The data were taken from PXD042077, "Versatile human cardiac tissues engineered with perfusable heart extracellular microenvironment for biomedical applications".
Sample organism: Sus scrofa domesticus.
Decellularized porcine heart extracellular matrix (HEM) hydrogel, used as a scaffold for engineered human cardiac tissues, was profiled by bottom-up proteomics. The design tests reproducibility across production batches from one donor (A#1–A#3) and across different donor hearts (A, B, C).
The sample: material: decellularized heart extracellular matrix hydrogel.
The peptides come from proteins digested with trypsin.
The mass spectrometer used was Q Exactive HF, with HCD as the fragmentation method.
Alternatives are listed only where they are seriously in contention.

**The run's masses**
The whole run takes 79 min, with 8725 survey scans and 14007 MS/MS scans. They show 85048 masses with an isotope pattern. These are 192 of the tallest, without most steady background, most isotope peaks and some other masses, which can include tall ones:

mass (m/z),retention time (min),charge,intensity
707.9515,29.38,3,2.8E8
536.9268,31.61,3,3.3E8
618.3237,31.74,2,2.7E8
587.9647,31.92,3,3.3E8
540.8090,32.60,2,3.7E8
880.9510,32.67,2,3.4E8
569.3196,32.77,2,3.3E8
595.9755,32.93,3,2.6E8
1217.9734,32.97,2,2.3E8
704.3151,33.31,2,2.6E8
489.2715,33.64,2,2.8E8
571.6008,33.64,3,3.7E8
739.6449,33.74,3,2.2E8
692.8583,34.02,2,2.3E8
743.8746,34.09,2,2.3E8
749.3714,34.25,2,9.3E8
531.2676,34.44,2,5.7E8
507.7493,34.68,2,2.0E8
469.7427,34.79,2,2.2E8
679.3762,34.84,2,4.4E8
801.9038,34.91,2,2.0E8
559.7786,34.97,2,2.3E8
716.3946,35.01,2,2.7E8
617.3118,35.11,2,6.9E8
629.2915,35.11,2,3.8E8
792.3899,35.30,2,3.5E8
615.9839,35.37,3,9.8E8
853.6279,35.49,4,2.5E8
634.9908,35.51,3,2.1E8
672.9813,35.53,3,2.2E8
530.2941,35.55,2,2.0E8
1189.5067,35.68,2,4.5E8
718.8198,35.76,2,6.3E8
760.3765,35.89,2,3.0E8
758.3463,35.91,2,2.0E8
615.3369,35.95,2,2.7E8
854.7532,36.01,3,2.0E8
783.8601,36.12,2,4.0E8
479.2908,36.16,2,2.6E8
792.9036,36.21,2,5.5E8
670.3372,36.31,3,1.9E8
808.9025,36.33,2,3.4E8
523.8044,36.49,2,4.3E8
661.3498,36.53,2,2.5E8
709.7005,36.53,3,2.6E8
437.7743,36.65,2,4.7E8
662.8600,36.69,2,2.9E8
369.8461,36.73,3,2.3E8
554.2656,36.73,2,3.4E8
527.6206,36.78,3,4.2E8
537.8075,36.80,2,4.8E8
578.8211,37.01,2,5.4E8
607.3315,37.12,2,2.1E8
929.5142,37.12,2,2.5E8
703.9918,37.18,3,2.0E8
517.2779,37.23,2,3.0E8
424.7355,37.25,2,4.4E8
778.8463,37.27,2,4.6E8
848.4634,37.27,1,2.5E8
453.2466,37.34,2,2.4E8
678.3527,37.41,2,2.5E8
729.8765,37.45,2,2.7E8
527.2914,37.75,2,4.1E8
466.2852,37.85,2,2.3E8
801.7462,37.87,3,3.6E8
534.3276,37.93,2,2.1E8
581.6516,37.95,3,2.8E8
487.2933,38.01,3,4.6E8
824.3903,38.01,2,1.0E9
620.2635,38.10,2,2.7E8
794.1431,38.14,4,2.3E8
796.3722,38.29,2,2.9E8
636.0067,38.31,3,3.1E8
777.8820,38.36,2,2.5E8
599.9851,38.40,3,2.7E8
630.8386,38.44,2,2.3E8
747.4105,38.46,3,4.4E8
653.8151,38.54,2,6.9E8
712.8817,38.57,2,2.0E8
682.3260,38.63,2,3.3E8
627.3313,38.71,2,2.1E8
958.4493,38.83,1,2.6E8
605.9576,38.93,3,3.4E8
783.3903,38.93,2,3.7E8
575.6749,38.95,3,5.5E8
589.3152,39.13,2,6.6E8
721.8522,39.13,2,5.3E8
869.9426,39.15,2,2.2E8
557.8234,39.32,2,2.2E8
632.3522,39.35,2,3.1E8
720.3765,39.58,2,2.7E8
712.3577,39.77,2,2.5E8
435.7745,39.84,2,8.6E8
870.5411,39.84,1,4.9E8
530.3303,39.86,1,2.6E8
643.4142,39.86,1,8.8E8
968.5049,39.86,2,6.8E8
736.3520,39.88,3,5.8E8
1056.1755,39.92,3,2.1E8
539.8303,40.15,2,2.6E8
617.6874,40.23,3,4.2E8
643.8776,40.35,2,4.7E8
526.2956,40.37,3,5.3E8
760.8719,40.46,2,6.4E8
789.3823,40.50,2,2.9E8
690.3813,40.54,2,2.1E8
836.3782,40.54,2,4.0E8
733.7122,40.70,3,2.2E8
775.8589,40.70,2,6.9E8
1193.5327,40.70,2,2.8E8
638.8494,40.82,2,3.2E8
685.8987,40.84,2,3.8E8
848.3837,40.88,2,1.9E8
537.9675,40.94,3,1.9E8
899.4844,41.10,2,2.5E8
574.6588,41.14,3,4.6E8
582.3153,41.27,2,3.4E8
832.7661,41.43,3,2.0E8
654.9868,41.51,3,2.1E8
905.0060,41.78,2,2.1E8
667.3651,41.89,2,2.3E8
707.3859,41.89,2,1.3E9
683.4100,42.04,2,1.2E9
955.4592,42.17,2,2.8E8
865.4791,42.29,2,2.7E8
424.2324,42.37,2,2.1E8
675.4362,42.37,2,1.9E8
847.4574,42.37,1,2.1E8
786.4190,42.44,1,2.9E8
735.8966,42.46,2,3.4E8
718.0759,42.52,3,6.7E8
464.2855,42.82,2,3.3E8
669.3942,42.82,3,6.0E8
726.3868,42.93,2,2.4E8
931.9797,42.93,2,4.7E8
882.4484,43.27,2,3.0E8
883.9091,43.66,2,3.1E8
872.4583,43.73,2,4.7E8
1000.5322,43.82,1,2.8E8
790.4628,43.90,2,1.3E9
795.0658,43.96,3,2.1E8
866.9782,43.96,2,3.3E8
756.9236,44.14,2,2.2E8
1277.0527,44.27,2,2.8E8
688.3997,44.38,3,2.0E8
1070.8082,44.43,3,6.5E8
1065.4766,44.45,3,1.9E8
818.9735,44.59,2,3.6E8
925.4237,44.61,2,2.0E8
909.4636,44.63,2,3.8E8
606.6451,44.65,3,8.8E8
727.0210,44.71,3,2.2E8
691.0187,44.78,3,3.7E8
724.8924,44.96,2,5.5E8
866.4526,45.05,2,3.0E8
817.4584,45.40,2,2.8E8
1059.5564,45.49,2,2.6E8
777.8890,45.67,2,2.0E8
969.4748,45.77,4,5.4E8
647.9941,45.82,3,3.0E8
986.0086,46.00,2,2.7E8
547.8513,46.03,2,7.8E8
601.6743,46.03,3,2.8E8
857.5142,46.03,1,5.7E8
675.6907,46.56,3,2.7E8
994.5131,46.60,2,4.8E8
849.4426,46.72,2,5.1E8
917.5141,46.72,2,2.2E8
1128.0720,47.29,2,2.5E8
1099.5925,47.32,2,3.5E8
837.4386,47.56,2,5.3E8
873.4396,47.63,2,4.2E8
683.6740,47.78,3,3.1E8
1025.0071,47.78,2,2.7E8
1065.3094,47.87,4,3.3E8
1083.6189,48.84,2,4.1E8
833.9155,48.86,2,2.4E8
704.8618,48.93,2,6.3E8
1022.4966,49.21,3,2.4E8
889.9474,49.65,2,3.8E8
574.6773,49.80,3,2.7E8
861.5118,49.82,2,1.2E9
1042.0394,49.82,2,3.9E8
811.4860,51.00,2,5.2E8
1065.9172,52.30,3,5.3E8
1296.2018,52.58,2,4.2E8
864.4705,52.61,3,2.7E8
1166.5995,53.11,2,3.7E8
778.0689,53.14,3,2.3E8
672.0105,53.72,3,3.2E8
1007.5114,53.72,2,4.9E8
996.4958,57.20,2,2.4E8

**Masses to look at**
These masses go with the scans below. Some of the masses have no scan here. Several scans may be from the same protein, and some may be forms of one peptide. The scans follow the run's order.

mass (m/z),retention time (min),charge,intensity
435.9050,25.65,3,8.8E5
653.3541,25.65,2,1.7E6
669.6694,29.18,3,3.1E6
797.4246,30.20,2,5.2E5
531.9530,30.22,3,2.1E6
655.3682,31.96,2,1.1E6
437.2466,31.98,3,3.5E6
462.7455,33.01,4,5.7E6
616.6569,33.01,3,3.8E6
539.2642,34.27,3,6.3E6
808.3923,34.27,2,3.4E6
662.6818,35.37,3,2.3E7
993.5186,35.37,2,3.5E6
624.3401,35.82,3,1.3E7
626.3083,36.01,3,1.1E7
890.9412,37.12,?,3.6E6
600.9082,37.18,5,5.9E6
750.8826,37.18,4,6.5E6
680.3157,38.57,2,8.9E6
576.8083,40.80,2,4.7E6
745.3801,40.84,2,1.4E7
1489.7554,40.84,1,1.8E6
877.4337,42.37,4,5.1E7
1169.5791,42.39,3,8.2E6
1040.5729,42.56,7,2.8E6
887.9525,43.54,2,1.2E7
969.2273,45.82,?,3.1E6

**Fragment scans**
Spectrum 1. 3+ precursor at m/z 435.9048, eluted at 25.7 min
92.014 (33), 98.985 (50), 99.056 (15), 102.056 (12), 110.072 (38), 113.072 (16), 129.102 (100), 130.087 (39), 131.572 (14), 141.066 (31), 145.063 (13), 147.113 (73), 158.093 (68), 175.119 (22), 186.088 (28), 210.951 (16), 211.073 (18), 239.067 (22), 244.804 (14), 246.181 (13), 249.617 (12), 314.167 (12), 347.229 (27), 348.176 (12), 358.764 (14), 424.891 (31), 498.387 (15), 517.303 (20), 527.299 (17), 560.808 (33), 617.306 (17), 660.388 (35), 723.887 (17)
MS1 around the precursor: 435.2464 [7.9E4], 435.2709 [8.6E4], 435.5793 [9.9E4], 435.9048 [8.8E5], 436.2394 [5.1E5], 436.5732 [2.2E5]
Peaks accounted for:
147.113 y1
246.181 y2
347.229 y3
660.388 y6
517.303 y10^2+
560.808 y11^2+
186.088 b2
129.102 y1-H2O
130.087 y1-NH3
158.093 a2
102.056 imm. E
Best match: NASGSTKAEITVK 0.99

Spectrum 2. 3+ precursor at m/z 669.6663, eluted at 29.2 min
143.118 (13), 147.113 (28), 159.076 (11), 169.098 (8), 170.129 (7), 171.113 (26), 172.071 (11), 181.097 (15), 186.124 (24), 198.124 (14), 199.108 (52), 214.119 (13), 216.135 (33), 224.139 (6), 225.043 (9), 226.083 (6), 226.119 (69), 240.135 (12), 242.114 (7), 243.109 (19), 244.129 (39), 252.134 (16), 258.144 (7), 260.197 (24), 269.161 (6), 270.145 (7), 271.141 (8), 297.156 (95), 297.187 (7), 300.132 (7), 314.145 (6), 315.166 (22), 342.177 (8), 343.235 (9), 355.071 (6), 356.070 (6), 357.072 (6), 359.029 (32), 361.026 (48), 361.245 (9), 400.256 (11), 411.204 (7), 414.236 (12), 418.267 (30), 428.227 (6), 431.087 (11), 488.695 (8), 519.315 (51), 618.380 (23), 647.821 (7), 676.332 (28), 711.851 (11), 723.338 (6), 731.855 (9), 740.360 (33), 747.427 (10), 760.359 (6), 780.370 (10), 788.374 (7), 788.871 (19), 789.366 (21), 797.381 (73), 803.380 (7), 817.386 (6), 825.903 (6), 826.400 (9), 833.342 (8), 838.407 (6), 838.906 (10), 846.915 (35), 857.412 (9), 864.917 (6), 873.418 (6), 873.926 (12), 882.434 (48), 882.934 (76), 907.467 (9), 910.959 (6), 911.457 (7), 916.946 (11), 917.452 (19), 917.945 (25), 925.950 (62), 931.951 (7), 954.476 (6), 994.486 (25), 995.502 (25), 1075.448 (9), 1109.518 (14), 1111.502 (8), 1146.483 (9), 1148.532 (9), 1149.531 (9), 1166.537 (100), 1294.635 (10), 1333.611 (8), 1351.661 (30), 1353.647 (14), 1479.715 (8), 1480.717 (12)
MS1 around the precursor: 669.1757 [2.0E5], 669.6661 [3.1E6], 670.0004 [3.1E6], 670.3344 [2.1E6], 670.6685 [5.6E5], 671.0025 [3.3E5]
Peaks accounted for: no ion series assigned
Best match: none found

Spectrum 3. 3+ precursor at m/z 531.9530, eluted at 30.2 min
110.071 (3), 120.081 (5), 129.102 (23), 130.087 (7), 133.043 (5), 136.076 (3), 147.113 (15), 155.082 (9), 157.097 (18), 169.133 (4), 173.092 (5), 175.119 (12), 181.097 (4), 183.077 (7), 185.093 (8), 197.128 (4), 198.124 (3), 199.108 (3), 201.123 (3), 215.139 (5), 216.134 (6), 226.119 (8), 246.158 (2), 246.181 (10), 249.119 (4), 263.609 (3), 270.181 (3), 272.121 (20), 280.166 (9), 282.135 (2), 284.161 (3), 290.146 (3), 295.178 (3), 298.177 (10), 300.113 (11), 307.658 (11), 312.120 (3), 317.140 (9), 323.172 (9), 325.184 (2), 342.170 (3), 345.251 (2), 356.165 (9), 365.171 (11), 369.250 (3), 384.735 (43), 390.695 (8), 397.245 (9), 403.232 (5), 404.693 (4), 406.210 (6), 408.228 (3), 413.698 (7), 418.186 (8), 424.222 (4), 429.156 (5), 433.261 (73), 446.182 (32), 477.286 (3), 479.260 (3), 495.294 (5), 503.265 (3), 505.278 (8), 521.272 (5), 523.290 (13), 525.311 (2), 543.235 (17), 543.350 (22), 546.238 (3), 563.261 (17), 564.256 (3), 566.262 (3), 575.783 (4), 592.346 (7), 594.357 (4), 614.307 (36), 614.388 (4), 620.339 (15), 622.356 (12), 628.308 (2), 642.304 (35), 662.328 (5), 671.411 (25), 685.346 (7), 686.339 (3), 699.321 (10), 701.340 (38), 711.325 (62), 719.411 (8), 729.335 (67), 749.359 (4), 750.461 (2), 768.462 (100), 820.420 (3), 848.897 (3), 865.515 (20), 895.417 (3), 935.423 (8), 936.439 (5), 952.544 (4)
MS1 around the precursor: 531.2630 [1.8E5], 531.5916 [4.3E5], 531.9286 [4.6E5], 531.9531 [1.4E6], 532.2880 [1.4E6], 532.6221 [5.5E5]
Peaks accounted for:
147.113 y1
246.181 y2
345.251 y3
543.350 y5
614.388 y6
671.411 y7
768.462 y8
384.735 y8^2+
865.515 y9
433.261 y9^2+
952.544 y10
317.140 b2
446.182 b3
543.235 b4
272.121 b4^2+
642.304 b5
729.335 b6
365.171 b6^2+
413.698 b7^2+
129.102 y1-H2O
130.087 y1-NH3
215.139 y4-NH3^2+
300.113 b2-NH3
429.156 b3-NH3
263.609 b4-NH3^2+
711.325 b6-H2O
356.165 b6-H2O^2+
404.693 b7-H2O^2+
566.262 b11-NH3^2+
133.043 a1
418.186 a3
614.307 a5
701.340 a6
155.082 PG internal
157.097 SP-CO internal
169.133 PV-CO internal
181.097 PT-H2O internal
185.093 SP internal
197.128 PV internal
199.108 PT internal
201.123 TV internal
226.119 PGA internal
280.166 PTV-H2O internal
284.161 PVS internal
298.177 PTV internal
323.172 PPGA internal
397.245 PTVV internal
424.222 PGAPT internal
521.272 PPGAPT internal
523.290 PGAPTV internal
Best match: C[+57.0215]REPVSPPGAPTVVK 0.99

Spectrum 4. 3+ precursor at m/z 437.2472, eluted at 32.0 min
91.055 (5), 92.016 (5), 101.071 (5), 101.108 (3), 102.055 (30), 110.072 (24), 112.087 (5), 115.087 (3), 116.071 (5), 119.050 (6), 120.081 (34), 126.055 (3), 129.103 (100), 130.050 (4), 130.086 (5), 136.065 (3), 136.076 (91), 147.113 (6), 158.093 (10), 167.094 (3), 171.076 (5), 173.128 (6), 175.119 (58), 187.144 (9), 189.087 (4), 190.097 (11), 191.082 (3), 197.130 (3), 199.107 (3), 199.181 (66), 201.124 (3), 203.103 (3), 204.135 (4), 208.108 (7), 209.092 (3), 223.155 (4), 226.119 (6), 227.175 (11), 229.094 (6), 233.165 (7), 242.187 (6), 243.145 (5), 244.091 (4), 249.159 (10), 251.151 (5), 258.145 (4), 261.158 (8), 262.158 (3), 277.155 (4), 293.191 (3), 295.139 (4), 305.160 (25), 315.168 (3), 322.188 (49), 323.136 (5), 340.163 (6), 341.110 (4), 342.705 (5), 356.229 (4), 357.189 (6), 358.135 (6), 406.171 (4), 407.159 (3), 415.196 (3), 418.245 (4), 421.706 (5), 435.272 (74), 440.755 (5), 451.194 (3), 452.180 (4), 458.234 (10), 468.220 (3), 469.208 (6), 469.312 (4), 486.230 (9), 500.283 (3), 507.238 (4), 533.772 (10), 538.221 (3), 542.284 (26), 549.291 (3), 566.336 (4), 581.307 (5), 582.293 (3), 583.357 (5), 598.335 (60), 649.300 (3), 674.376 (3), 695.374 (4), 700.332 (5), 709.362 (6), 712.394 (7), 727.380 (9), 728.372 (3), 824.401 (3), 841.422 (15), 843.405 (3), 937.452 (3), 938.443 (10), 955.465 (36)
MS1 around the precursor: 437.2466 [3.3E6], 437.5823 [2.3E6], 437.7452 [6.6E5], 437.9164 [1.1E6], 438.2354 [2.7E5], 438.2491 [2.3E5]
Peaks accounted for:
175.119 y1
322.188 y2
435.272 y3
598.335 y4
727.380 y5
841.422 y6
955.465 y7
542.284 y8^2+
227.175 b2
469.312 b4
583.357 b5
712.394 b6
158.093 y1-NH3
305.160 y2-NH3
418.245 y3-NH3
581.307 y4-NH3
709.362 y5-H2O
824.401 y6-NH3
937.452 y7-H2O
938.443 y7-NH3
533.772 y8-NH3^2+
566.336 b5-NH3
695.374 b6-NH3
199.181 a2
229.094 NN internal
233.165 IF-CO internal
242.187 IK internal
243.145 KN internal
244.091 NE internal
249.159 YI-CO internal
261.158 IF internal
277.155 YI internal
356.229 IKN internal
357.189 KNN internal
358.135 NNE internal
407.159 NEY internal
486.230 KNNE internal
101.108 imm. K
102.055 imm. E
112.087 imm. R-NH3
120.081 imm. F
136.076 imm. Y
Best match: LIKNNEYIFR 0.99

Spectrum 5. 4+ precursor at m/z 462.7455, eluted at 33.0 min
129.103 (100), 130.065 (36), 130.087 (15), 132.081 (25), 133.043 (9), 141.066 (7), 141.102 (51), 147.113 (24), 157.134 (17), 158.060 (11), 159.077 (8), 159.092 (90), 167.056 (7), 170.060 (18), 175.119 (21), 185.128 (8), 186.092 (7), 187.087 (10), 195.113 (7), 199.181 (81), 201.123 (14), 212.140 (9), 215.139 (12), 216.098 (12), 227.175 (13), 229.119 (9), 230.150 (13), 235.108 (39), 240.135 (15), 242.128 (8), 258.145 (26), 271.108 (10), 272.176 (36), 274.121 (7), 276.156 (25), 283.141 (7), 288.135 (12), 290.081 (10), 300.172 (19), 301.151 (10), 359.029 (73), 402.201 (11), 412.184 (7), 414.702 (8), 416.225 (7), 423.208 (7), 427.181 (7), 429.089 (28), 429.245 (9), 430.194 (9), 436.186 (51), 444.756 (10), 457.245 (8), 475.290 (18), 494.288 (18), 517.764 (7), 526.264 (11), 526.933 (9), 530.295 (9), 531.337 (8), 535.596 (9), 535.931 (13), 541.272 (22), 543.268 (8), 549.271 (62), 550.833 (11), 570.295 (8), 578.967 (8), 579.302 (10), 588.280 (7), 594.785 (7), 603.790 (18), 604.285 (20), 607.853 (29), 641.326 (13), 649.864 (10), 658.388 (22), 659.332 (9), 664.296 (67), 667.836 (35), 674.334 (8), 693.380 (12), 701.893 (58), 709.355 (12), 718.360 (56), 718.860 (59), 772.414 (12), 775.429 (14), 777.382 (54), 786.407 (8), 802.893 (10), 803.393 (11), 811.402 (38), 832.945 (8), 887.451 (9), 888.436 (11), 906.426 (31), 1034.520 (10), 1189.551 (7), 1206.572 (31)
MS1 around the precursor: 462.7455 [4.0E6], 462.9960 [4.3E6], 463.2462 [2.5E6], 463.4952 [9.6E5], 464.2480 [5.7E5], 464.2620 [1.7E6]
Peaks accounted for:
147.113 y1
276.156 y2
436.186 y3
549.271 y4
664.296 y5
777.382 y6
906.426 y7
1034.520 y8
517.764 y8^2+
1206.572 y10
603.790 y10^2+
667.836 y11^2+
718.360 y12^2+
811.402 y13^2+
541.272 y13^3+
578.967 y14^3+
227.175 b2
129.103 y1-H2O
130.087 y1-NH3
258.145 y2-H2O
1189.551 y10-NH3
594.785 y10-H2O^2+
709.355 y12-H2O^2+
802.893 y13-NH3^2+
199.181 a2
201.123 LD-CO internal
212.140 TK-H2O internal
229.119 LD internal
230.150 TK internal
272.176 IW-CO internal
274.121 LC[+57.0215] internal
288.135 WT internal
290.081 C[+57.0215]E internal
300.172 IW internal
301.151 KGD internal
402.201 TKGD internal
429.245 KGDK internal
430.194 GDKE internal
133.043 imm. C(cam)
159.092 imm. W
579.302 y14^3+ isotope
718.860 y12^2+ isotope
803.393 y13-NH3^2+ isotope
Best match: IIWTKGDKELDLC[+57.0215]EK 0.99

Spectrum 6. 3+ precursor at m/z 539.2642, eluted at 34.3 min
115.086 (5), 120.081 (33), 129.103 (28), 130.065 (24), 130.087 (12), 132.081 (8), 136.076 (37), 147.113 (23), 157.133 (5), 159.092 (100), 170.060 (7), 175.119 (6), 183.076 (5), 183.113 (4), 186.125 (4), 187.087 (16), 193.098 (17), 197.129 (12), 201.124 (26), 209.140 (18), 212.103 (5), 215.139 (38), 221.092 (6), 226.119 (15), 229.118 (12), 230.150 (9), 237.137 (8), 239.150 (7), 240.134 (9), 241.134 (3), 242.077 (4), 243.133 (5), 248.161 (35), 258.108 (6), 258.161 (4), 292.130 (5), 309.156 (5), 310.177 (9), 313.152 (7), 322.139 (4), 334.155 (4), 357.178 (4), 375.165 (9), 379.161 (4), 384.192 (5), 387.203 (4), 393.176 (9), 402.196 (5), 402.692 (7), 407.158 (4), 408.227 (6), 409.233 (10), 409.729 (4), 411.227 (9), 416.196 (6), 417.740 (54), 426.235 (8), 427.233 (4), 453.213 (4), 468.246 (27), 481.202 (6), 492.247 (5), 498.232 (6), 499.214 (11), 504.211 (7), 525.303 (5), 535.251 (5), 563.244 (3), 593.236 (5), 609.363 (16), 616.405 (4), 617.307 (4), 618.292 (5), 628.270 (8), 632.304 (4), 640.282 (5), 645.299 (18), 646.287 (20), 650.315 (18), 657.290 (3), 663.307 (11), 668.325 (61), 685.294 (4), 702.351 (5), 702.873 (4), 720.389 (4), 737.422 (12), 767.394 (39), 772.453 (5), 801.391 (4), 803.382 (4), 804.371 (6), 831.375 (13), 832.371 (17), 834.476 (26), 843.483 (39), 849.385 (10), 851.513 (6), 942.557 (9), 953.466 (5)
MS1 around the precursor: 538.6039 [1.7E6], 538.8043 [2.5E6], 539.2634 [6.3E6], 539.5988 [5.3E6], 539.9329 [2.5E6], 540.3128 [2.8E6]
Peaks accounted for:
147.113 y1
248.161 y2
411.227 y3
468.246 y4
668.325 y6
767.394 y7
953.466 y8
663.307 b6
849.385 b7
129.103 y1-H2O
130.087 y1-NH3
230.150 y2-H2O
650.315 y6-H2O
239.150 b2-H2O
240.134 b2-NH3
384.192 b4-NH3
498.232 b5-H2O
499.214 b5-NH3
645.299 b6-H2O
646.287 b6-NH3
831.375 b7-H2O
832.371 b7-NH3
416.196 b7-H2O^2+
186.125 KG internal
193.098 GY-CO internal
201.124 VE-CO internal
221.092 GY internal
229.118 VE internal
258.108 EAG internal
292.130 AGY internal
322.139 GYT internal
334.155 FW internal
357.178 VEAG internal
393.176 AGYT internal
407.158 GSDF internal
120.081 imm. F
136.076 imm. Y
159.092 imm. W
Best match: QKGSDFWVEAGYTK 0.99

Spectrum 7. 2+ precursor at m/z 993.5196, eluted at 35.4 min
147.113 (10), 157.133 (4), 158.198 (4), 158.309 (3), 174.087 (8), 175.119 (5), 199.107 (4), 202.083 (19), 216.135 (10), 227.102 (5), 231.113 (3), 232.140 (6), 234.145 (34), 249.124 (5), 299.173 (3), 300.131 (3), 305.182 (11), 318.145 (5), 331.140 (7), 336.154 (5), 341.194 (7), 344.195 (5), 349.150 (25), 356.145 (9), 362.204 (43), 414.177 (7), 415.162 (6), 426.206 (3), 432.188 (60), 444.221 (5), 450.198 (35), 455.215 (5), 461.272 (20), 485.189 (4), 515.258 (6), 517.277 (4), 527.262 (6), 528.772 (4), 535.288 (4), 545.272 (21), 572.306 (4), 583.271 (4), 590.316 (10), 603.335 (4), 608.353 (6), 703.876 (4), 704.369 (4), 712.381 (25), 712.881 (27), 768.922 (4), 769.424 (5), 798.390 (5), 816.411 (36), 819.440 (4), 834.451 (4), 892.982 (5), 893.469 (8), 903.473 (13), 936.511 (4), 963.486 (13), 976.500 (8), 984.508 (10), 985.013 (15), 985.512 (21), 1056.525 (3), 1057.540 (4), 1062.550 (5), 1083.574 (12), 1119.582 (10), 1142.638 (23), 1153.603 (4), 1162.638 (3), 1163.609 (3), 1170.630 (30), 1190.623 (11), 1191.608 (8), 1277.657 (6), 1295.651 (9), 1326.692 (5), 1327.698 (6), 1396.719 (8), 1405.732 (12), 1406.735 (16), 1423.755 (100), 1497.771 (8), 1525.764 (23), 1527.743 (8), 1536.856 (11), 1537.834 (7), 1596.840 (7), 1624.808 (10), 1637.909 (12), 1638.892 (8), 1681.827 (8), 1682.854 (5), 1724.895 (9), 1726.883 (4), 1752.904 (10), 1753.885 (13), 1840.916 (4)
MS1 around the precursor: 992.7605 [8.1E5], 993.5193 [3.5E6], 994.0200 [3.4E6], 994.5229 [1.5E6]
Peaks accounted for:
147.113 y1
234.145 y2
305.182 y3
362.204 y4
461.272 y5
590.316 y6
816.411 y8
1083.574 y11
1326.692 y13
1423.755 y14
712.381 y14^2+
768.922 y15^2+
819.440 y16^2+
892.982 y17^2+
202.083 b2
349.150 b3
450.198 b4
903.473 b8
1057.540 b10
1170.630 b11
1396.719 b13
1525.764 b14
1752.904 b17
216.135 y2-H2O
344.195 y4-H2O
572.306 y6-H2O
1405.732 y14-H2O
1406.735 y14-NH3
703.876 y14-NH3^2+
331.140 b3-H2O
432.188 b4-H2O
545.272 b5-H2O
1153.603 b11-NH3
174.087 a2
1142.638 a11
1497.771 a14
1724.895 a17
984.508 prec-H2O^2+
985.013 prec-NH3^2+
199.107 PE-CO internal
227.102 PE internal
231.113 FT-H2O internal
249.124 FT internal
318.145 SFT-H2O internal
336.154 SFT internal
341.194 PSR internal
356.145 PEE internal
455.215 PEEV internal
583.271 PEEVGA internal
608.353 PSRPGI internal
712.881 y14^2+ isotope
769.424 y15^2+ isotope
985.512 prec-NH3^2+ isotope
1327.698 y13 isotope
Best match: NSFTIPSRPGIPEEVGASK 0.99

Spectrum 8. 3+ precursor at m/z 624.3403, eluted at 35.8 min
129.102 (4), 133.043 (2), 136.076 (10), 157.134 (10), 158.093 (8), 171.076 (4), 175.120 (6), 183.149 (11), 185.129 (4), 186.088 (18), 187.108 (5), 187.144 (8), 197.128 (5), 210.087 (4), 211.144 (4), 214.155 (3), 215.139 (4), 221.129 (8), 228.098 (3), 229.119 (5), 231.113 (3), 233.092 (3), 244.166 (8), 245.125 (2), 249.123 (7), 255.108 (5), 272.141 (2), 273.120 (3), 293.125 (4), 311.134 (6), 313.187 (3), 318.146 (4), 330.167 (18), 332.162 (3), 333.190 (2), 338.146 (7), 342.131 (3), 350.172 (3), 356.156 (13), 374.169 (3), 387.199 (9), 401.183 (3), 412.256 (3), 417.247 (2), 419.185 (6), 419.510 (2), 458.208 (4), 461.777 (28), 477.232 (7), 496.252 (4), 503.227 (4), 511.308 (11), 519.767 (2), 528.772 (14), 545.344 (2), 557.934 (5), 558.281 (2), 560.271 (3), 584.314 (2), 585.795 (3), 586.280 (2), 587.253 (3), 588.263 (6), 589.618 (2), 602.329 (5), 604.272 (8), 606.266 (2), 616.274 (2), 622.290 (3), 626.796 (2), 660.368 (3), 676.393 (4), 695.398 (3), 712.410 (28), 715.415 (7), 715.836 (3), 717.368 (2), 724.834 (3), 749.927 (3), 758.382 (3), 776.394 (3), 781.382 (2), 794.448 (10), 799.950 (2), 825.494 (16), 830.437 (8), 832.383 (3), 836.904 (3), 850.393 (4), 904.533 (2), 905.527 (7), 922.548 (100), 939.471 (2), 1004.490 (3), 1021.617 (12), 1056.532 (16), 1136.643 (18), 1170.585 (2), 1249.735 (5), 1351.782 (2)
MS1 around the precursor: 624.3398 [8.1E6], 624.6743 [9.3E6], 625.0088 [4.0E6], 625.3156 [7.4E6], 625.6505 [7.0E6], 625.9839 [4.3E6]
Peaks accounted for:
244.166 y2
412.256 y4
712.410 y7
825.494 y8
922.548 y9
461.777 y9^2+
1021.617 y10
511.308 y10^2+
1136.643 y11
1249.735 y12
799.950 y15^2+
186.088 b2
273.120 b3
374.169 b4
850.393 b8
129.102 y1-H2O
904.533 y9-H2O
905.527 y9-NH3
255.108 b3-H2O
356.156 b4-H2O
503.227 b5-H2O
604.272 b6-H2O
832.383 b8-H2O
158.093 a2
245.125 a3
183.149 PI-CO internal
187.144 TI-CO internal
197.128 VP internal
211.144 PI internal
215.139 TI internal
221.129 TF-CO internal
229.119 ID internal
231.113 TF-H2O internal
249.123 TF internal
330.167 TID internal
332.162 TFT-H2O internal
350.172 TFT internal
477.232 FTID internal
Best match: [+57.0215]-AGSTFTIDVPISGRPAPK 0.70

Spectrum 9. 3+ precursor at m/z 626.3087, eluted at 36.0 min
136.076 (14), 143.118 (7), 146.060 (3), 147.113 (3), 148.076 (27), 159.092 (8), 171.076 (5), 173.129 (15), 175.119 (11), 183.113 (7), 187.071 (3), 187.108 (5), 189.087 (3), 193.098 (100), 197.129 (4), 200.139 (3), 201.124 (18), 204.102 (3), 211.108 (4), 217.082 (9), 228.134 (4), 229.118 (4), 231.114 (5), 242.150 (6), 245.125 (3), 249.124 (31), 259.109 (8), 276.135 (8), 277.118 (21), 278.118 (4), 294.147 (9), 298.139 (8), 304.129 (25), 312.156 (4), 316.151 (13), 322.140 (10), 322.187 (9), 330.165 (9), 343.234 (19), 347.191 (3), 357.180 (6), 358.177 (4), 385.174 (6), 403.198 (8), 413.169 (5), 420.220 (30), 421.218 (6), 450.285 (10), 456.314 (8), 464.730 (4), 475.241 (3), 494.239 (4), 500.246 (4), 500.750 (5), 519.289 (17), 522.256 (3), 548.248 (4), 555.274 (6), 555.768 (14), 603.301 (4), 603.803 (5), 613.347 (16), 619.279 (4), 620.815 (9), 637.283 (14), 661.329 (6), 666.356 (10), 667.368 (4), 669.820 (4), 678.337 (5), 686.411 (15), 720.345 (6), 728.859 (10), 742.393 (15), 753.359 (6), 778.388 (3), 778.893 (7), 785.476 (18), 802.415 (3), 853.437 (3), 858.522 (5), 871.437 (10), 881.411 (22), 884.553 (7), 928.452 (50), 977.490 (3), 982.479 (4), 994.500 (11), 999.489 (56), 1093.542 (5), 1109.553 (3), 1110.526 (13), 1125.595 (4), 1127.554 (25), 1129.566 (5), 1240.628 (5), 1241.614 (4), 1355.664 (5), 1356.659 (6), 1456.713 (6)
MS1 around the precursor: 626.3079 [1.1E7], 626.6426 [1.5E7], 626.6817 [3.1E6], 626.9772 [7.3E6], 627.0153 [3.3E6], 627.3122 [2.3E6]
Peaks accounted for:
175.119 y1
322.187 y2
450.285 y3
613.347 y4
742.393 y5
871.437 y6
928.452 y7
464.730 y7^2+
999.489 y8
500.246 y8^2+
1127.554 y9
1240.628 y10
620.815 y10^2+
1355.664 y11
678.337 y11^2+
1456.713 y12
728.859 y12^2+
778.388 y13^2+
322.140 b2
522.256 b4
637.283 b5
982.479 y8-NH3
1109.553 y9-H2O
1110.526 y9-NH3
555.274 y9-H2O^2+
555.768 y9-NH3^2+
669.820 y11-NH3^2+
720.345 y12-NH3^2+
304.129 b2-H2O
403.198 b3-H2O
619.279 b5-H2O
193.098 a1
294.147 a2
173.129 TV-CO internal
183.113 TV-H2O internal
187.071 GE internal
189.087 TD-CO internal
201.124 TV internal
217.082 TD internal
229.118 DL internal
242.150 LQ internal
298.139 VTD-H2O internal
312.156 TDL-H2O internal
316.151 VTD internal
330.165 TDL internal
357.180 DLQ internal
136.076 imm. Y
500.750 y8^2+ isotope
1356.659 y11 isotope
Best match: [+57.0215]-YTVTDLQAGEEYKFR 0.70

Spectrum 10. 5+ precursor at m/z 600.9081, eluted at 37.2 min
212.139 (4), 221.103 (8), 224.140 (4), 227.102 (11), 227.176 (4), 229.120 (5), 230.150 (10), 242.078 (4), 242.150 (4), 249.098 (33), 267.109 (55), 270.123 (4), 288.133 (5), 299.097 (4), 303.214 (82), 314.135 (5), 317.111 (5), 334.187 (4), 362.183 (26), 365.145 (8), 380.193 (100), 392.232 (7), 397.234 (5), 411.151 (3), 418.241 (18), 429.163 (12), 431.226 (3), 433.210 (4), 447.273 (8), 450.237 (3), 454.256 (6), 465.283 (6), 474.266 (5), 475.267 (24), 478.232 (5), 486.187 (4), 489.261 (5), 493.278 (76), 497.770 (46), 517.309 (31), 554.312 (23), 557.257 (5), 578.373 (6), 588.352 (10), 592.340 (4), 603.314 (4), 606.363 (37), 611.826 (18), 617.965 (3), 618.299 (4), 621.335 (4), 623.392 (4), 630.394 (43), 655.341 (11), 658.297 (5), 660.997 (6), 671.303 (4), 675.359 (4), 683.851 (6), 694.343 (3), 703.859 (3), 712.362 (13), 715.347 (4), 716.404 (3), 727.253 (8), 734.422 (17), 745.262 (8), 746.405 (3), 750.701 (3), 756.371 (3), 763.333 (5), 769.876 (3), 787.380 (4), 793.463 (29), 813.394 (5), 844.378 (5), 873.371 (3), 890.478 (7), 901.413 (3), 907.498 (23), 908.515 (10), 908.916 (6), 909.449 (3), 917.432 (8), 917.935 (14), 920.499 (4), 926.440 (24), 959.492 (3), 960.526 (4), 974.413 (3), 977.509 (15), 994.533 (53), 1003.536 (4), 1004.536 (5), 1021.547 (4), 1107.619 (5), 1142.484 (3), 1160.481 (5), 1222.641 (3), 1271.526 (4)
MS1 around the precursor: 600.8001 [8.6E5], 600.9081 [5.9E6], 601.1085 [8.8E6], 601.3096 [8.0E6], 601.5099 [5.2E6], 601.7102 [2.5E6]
Peaks accounted for:
303.214 y2
418.241 y3
517.309 y4
630.394 y5
793.463 y6
397.234 y6^2+
907.498 y7
454.256 y7^2+
994.533 y8
497.770 y8^2+
1107.619 y9
554.312 y9^2+
1222.641 y10
611.826 y10^2+
655.341 y11^2+
683.851 y12^2+
712.362 y13^2+
769.876 y14^2+
813.394 y15^2+
926.440 y17^2+
617.965 y17^3+
694.343 y19^3+
756.371 y20^3+
267.109 b2
380.193 b3
493.278 b4
606.363 b5
734.422 b6
920.499 b7
1021.547 b8
890.478 y7-NH3
977.509 y8-NH3
489.261 y8-NH3^2+
603.314 y10-NH3^2+
917.432 y17-H2O^2+
917.935 y17-NH3^2+
249.098 b2-H2O
362.183 b3-H2O
475.267 b4-H2O
588.352 b5-H2O
716.404 b6-H2O
1003.536 b8-H2O
465.283 a4
212.139 TK-H2O internal
227.102 PE internal
227.176 II internal
229.120 DI internal
230.150 TK internal
242.150 IQ internal
270.123 WT-H2O internal
288.133 WT internal
314.135 PES internal
317.111 SDGG internal
365.145 SNY internal
429.163 PESD internal
478.232 ISNY internal
486.187 PESDG internal
618.299 y17^3+ isotope
1004.536 b8-H2O isotope
Best match: EHIIIQWTKPESDGGSDISNYLVDKR 0.99

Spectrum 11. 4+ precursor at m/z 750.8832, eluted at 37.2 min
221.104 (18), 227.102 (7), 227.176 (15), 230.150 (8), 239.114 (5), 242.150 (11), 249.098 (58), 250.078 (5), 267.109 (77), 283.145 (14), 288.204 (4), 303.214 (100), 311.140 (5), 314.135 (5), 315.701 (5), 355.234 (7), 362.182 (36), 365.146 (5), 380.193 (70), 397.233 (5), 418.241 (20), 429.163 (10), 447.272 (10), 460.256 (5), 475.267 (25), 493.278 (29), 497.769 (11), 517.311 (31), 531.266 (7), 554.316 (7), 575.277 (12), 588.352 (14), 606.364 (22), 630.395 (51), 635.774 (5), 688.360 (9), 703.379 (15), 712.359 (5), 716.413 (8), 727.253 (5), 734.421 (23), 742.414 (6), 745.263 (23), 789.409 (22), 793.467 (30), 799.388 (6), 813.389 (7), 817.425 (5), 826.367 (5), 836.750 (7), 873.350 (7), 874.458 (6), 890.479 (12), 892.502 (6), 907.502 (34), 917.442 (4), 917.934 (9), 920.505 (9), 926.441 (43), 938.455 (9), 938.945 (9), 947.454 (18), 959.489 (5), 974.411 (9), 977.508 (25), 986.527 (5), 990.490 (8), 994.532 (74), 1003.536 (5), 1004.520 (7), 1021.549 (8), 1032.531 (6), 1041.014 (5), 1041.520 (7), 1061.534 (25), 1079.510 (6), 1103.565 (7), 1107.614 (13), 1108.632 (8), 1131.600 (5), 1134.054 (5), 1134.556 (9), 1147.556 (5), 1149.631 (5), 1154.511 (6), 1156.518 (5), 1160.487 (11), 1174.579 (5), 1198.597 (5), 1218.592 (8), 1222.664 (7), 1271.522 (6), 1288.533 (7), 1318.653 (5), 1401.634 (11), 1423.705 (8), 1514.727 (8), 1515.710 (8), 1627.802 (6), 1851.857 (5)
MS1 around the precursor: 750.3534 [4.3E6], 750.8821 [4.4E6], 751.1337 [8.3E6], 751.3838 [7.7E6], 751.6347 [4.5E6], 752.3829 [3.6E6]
The same neutral mass as scan 10, at another charge and at about the same time. Recurring here: scan 10's y7, y8, y8^2+, y9, y9^2+, y13^2+, y15^2+ and y17^2+.
Peaks accounted for:
303.214 y2
418.241 y3
517.311 y4
630.395 y5
315.701 y5^2+
397.233 y6^2+
907.502 y7
994.532 y8
497.769 y8^2+
1107.614 y9
554.316 y9^2+
712.359 y13^2+
813.389 y15^2+
926.441 y17^2+
990.490 y18^2+
1041.014 y19^2+
1134.054 y20^2+
836.750 y22^3+
267.109 b2
380.193 b3
493.278 b4
606.364 b5
734.421 b6
920.505 b7
1021.549 b8
789.409 b13^2+
947.454 b17^2+
890.479 y7-NH3
977.508 y8-NH3
917.442 y17-H2O^2+
917.934 y17-NH3^2+
249.098 b2-H2O
362.182 b3-H2O
475.267 b4-H2O
588.352 b5-H2O
716.413 b6-H2O
1003.536 b8-H2O
1004.520 b8-NH3
938.455 b17-H2O^2+
938.945 b17-NH3^2+
239.114 a2
892.502 a7
227.102 PE internal
227.176 II internal
230.150 TK internal
242.150 IQ internal
314.135 PES internal
355.234 IIQ internal
365.146 SNY internal
429.163 PESD internal
1041.520 y19^2+ isotope
1134.556 y20^2+ isotope
Best match: EHIIIQWTKPESDGGSDISNYLVDKR 0.99

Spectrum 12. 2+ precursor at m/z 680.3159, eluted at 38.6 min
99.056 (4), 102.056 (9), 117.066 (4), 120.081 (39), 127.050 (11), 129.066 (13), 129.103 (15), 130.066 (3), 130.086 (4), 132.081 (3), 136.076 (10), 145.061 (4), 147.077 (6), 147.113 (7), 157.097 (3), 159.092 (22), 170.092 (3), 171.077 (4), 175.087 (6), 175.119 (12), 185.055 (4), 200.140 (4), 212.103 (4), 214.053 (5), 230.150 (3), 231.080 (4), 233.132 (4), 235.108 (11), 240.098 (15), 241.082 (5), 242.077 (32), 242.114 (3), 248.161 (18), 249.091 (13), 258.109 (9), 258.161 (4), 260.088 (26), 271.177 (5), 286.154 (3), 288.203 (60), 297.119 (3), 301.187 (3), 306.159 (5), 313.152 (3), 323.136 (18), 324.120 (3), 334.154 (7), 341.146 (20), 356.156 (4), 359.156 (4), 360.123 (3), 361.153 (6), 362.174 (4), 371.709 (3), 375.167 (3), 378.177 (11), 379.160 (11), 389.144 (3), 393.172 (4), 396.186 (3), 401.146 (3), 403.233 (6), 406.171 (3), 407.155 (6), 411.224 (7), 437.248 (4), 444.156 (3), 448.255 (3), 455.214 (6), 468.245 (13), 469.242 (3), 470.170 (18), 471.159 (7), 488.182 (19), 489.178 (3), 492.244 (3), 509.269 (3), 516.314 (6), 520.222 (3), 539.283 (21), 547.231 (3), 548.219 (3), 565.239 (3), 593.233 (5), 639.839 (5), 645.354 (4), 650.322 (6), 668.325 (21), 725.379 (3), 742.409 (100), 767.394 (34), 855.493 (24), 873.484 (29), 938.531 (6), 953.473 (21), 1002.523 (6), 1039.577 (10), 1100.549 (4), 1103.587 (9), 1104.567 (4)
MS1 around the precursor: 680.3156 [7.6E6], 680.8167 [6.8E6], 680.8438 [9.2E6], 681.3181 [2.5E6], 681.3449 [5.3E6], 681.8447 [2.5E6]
Relative to scan 6, the neutral mass is about 256.15 Da lighter. Recurring here: scan 6's y1, y2, y3, y4, y6, y7 and y8. Moved by the same mass: that scan's b6 to 407.155 (b4 here), b7 to 593.233 (b5 here).
Peaks accounted for:
147.113 y1
248.161 y2
411.224 y3
468.245 y4
539.283 y5
668.325 y6
767.394 y7
953.473 y8
1100.549 y9
145.061 b2
260.088 b3
407.155 b4
593.233 b5
129.103 y1-H2O
130.086 y1-NH3
230.150 y2-H2O
127.050 b2-H2O
242.077 b3-H2O
389.144 b4-H2O
117.066 a2
379.160 a4
565.239 a5
240.098 EAG-H2O internal
258.109 EAG internal
102.056 imm. E
120.081 imm. F
136.076 imm. Y
159.092 imm. W
Best match: GSDFWVEAGYTK 0.99

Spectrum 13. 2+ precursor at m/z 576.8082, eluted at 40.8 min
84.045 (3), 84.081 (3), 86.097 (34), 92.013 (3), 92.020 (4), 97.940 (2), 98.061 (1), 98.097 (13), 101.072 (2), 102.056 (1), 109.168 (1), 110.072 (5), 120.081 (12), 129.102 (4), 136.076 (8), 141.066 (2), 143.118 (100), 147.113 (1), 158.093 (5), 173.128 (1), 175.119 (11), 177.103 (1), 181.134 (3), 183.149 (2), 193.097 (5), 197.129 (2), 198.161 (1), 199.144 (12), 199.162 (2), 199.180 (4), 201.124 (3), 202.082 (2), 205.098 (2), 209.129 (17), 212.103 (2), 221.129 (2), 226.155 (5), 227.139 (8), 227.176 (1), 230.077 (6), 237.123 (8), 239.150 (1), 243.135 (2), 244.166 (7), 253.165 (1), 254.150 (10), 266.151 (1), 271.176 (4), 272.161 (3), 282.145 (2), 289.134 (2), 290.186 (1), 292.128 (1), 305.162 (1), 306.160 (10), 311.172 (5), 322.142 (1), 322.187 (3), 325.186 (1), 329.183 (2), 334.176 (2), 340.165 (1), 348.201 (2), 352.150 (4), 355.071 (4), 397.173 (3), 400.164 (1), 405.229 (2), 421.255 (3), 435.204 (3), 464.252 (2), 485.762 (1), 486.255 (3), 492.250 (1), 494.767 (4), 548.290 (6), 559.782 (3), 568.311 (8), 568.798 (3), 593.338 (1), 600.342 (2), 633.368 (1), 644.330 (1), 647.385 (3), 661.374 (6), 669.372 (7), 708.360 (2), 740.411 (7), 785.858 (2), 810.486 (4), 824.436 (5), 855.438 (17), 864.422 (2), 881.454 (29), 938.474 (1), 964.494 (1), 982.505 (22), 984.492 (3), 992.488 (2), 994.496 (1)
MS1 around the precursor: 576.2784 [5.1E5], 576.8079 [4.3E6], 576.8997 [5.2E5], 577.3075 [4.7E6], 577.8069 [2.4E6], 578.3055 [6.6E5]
Peaks accounted for:
175.119 y1
306.160 y2
435.204 y3
548.290 y4
661.374 y5
824.436 y6
881.454 y7
982.505 y8
272.161 b2
329.183 b3
492.250 b4
158.093 y1-NH3
289.134 y2-NH3
322.187 y5-H2O^2+
864.422 y7-NH3
964.494 y8-H2O
254.150 b2-H2O
311.172 b3-H2O
143.118 a1
244.166 a2
464.252 a4
199.180 LL-CO internal
227.176 LL internal
243.135 LE internal
322.142 TGY internal
334.176 GYL internal
84.045 imm. E-H2O
86.097 imm. L/I
102.056 imm. E
136.076 imm. Y
Best match: [+57.0215]-ITGYLLEMR 0.85

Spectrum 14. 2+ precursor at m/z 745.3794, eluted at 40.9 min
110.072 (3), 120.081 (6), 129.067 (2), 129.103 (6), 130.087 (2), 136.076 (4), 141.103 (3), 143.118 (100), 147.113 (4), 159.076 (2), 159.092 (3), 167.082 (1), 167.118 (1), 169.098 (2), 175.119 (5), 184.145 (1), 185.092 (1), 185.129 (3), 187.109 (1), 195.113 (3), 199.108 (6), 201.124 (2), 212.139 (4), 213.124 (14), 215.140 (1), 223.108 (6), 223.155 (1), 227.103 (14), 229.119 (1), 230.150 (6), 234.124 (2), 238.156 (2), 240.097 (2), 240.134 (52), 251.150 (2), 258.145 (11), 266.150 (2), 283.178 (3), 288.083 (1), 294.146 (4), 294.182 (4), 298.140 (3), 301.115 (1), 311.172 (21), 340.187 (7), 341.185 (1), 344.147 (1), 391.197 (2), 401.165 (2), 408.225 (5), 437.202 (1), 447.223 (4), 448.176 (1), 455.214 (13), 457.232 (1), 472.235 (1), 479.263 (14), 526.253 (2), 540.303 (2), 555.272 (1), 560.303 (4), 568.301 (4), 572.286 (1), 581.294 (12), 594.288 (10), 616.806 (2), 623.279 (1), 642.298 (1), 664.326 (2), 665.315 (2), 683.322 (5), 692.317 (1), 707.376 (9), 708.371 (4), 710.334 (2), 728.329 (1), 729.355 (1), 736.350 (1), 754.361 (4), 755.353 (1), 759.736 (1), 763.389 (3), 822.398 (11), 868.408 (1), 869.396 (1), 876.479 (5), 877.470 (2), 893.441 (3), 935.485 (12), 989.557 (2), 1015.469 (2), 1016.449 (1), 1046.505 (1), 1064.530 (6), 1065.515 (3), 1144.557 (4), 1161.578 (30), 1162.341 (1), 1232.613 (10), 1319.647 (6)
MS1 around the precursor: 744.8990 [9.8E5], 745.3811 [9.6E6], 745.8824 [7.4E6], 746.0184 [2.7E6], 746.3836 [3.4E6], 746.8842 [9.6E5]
Peaks accounted for:
147.113 y1
294.182 y2
408.225 y3
479.263 y4
594.288 y5
707.376 y6
822.398 y7
935.485 y8
1064.530 y9
1161.578 y10
581.294 y10^2+
1232.613 y11
616.806 y11^2+
1319.647 y12
258.145 b2
555.272 b5
129.103 y1-H2O
130.087 y1-NH3
391.197 y3-NH3
1046.505 y9-H2O
1144.557 y10-NH3
572.286 y10-H2O^2+
240.134 b2-H2O
311.172 b3-H2O
143.118 a1
230.150 a2
141.103 AP-CO internal
159.076 SA internal
169.098 AP internal
199.108 PE-CO internal
201.124 LD-CO internal
227.103 PE internal
229.119 LD internal
298.140 APE internal
301.115 DAN internal
340.187 PEL internal
344.147 DID internal
455.214 PELD internal
457.232 LDID internal
568.301 PELDI internal
683.322 PELDID internal
120.081 imm. F
Best match: [+57.0215]-LSAPELDIDANFK 0.85

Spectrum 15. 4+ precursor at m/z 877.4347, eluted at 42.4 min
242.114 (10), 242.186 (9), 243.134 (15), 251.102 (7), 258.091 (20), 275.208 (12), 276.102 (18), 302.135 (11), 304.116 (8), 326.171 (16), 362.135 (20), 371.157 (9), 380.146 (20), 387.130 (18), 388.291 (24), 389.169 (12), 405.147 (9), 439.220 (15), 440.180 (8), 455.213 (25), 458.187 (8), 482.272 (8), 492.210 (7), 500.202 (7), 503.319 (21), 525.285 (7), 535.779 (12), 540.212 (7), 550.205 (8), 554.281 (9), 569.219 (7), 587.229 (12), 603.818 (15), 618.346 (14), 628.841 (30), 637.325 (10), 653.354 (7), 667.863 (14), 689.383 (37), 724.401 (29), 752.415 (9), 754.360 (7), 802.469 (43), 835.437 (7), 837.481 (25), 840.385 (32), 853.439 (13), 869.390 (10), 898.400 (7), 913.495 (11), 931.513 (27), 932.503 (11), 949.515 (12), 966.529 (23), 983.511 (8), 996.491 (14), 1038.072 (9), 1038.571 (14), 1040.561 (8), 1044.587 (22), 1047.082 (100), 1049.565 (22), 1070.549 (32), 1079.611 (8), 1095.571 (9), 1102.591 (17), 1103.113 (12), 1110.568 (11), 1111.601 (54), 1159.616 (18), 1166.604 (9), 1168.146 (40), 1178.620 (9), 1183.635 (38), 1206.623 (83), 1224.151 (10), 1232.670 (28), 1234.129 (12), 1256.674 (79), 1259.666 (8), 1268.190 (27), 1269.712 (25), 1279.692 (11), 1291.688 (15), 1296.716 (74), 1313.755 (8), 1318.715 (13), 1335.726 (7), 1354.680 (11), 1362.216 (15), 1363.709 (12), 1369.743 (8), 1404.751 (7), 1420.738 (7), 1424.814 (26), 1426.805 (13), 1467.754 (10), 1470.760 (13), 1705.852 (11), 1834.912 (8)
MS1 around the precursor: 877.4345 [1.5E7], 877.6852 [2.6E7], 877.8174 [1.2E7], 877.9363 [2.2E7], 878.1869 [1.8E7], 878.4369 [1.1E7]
Peaks accounted for:
275.208 y2
388.291 y3
503.319 y4
618.346 y5
689.383 y6
802.469 y7
931.513 y8
1044.587 y9
1159.616 y10
1256.674 y11
628.841 y11^2+
1369.743 y12
1047.082 y18^2+
1111.601 y19^2+
1168.146 y20^2+
1232.670 y21^2+
1268.190 y22^2+
1318.715 y23^2+
1362.216 y24^2+
276.102 b3
405.147 b4
913.495 y8-H2O
1038.072 y18-H2O^2+
1038.571 y18-NH3^2+
1102.591 y19-H2O^2+
1224.151 y21-NH3^2+
1259.666 y22-NH3^2+
258.091 b3-H2O
387.130 b4-H2O
550.205 b5-H2O
242.186 LK internal
243.134 EI internal
251.102 YS internal
302.135 TAE internal
304.116 SES internal
326.171 EPV internal
362.135 SEY-H2O internal
380.146 SEY internal
389.169 ESTA internal
455.213 EPVE internal
482.272 PVER internal
724.401 PVERLE internal
Best match: GMSEYSESTAEIEPVERLEIPDLELADDLKK 0.99

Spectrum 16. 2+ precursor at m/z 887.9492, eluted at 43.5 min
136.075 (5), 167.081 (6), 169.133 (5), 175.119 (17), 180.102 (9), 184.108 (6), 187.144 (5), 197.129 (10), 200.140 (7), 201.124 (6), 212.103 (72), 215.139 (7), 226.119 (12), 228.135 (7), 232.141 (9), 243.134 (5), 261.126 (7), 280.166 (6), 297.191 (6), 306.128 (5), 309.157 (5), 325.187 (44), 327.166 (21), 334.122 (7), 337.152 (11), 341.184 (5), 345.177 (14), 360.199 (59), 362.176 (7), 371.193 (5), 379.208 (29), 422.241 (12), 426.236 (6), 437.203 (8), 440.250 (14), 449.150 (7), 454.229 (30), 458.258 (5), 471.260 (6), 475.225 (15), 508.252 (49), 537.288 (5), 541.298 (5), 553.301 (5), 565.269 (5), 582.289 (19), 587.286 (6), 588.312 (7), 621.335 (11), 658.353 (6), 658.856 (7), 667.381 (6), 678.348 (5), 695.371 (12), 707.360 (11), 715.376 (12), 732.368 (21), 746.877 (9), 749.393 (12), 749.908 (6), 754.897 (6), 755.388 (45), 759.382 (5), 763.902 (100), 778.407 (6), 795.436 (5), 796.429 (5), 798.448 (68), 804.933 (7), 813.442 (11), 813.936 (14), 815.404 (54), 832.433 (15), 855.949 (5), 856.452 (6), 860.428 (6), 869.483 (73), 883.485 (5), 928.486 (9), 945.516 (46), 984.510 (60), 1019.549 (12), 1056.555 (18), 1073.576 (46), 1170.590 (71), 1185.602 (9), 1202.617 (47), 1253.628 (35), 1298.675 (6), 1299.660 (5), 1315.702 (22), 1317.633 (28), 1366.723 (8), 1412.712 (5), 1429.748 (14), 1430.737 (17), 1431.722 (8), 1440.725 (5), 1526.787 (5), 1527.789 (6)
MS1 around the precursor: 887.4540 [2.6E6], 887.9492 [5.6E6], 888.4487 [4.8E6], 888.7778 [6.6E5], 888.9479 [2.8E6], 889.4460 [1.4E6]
Peaks accounted for:
175.119 y1
360.199 y4
475.225 y5
588.312 y6
798.448 y8
869.483 y9
984.510 y10
1170.590 y11
1317.633 y12
345.177 b4
458.258 b5
426.236 y9-H2O^2+
1253.628 y12-CH4SO
226.119 b3-H2O
327.166 b4-H2O
440.250 b5-H2O
541.298 b6-CH4SO
587.286 b6-H2O
855.949 prec-CH4SO^2+
362.176 TLM[+15.9949] internal
449.150 M[+15.9949]WD internal
553.301 PLLDGG internal
856.452 prec-CH4SO^2+ isotope
Best match: GSVTLM[+15.9949]WDAPLLDGGAR 0.99

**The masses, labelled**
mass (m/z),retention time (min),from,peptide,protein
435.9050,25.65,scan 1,NASGSTKAEITVK,Titin (A0A8D0P1X1)
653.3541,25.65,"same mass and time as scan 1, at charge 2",NASGSTKAEITVK,Titin (A0A8D0P1X1)
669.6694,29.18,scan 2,not assigned,-
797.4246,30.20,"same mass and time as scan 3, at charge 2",C[+57.0215]REPVSPPGAPTVVK,Titin (A0A8D0P1X1)
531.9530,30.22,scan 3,C[+57.0215]REPVSPPGAPTVVK,Titin (A0A8D0P1X1)
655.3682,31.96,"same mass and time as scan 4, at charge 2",LIKNNEYIFR,Titin (A0A8D0P1X1)
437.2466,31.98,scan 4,LIKNNEYIFR,Titin (A0A8D0P1X1)
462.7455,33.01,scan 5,IIWTKGDKELDLC[+57.0215]EK,Titin (A0A8D0P1X1)
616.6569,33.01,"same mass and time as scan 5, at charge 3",IIWTKGDKELDLC[+57.0215]EK,Titin (A0A8D0P1X1)
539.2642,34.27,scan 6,QKGSDFWVEAGYTK,Titin (A0A8D0P1X1)
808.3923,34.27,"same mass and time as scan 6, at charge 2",QKGSDFWVEAGYTK,Titin (A0A8D0P1X1)
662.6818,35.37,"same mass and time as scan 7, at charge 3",NSFTIPSRPGIPEEVGASK,Titin (A0A8D0P1X1)
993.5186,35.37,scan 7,NSFTIPSRPGIPEEVGASK,Titin (A0A8D0P1X1)
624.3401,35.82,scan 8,[+57.0215]-AGSTFTIDVPISGRPAPK (uncertain),"Titin (A0A8D0P1X1), if the peptide is right"
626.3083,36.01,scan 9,[+57.0215]-YTVTDLQAGEEYKFR (uncertain),"Titin (A0A8D0P1X1), if the peptide is right"
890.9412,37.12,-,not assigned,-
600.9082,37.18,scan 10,EHIIIQWTKPESDGGSDISNYLVDKR,Titin (A0A8D0P1X1)
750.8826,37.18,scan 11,EHIIIQWTKPESDGGSDISNYLVDKR,Titin (A0A8D0P1X1)
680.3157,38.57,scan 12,GSDFWVEAGYTK,Titin (A0A8D0P1X1)
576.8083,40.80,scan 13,[+57.0215]-ITGYLLEMR,Titin (A0A8D0P1X1)
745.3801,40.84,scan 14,[+57.0215]-LSAPELDIDANFK,Titin (A0A8D0P1X1)
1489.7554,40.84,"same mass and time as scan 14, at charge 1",[+57.0215]-LSAPELDIDANFK,Titin (A0A8D0P1X1)
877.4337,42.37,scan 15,GMSEYSESTAEIEPVERLEIPDLELADDLKK,Titin (A0A8D0P1X1)
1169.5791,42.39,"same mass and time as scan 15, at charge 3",GMSEYSESTAEIEPVERLEIPDLELADDLKK,Titin (A0A8D0P1X1)
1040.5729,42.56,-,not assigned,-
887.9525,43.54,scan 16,GSVTLM[+15.9949]WDAPLLDGGAR,Titin (A0A8D0P1X1)
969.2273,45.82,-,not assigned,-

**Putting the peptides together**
- Scans 1, 3, 4, 5, 6, 7, 10, 11, 12, 13, 14, 15 and 16: 12 peptides of Titin (A0A8D0P1X1). These scans cover residues 21643-21655, 21855-21869, 21960-21972, 22071-22087, 22185-22207, 22687-22701, 22812-22821, 22843-22887 and 23032-23062 of its 27034 residues. Scans 8 and 9 may belong here too.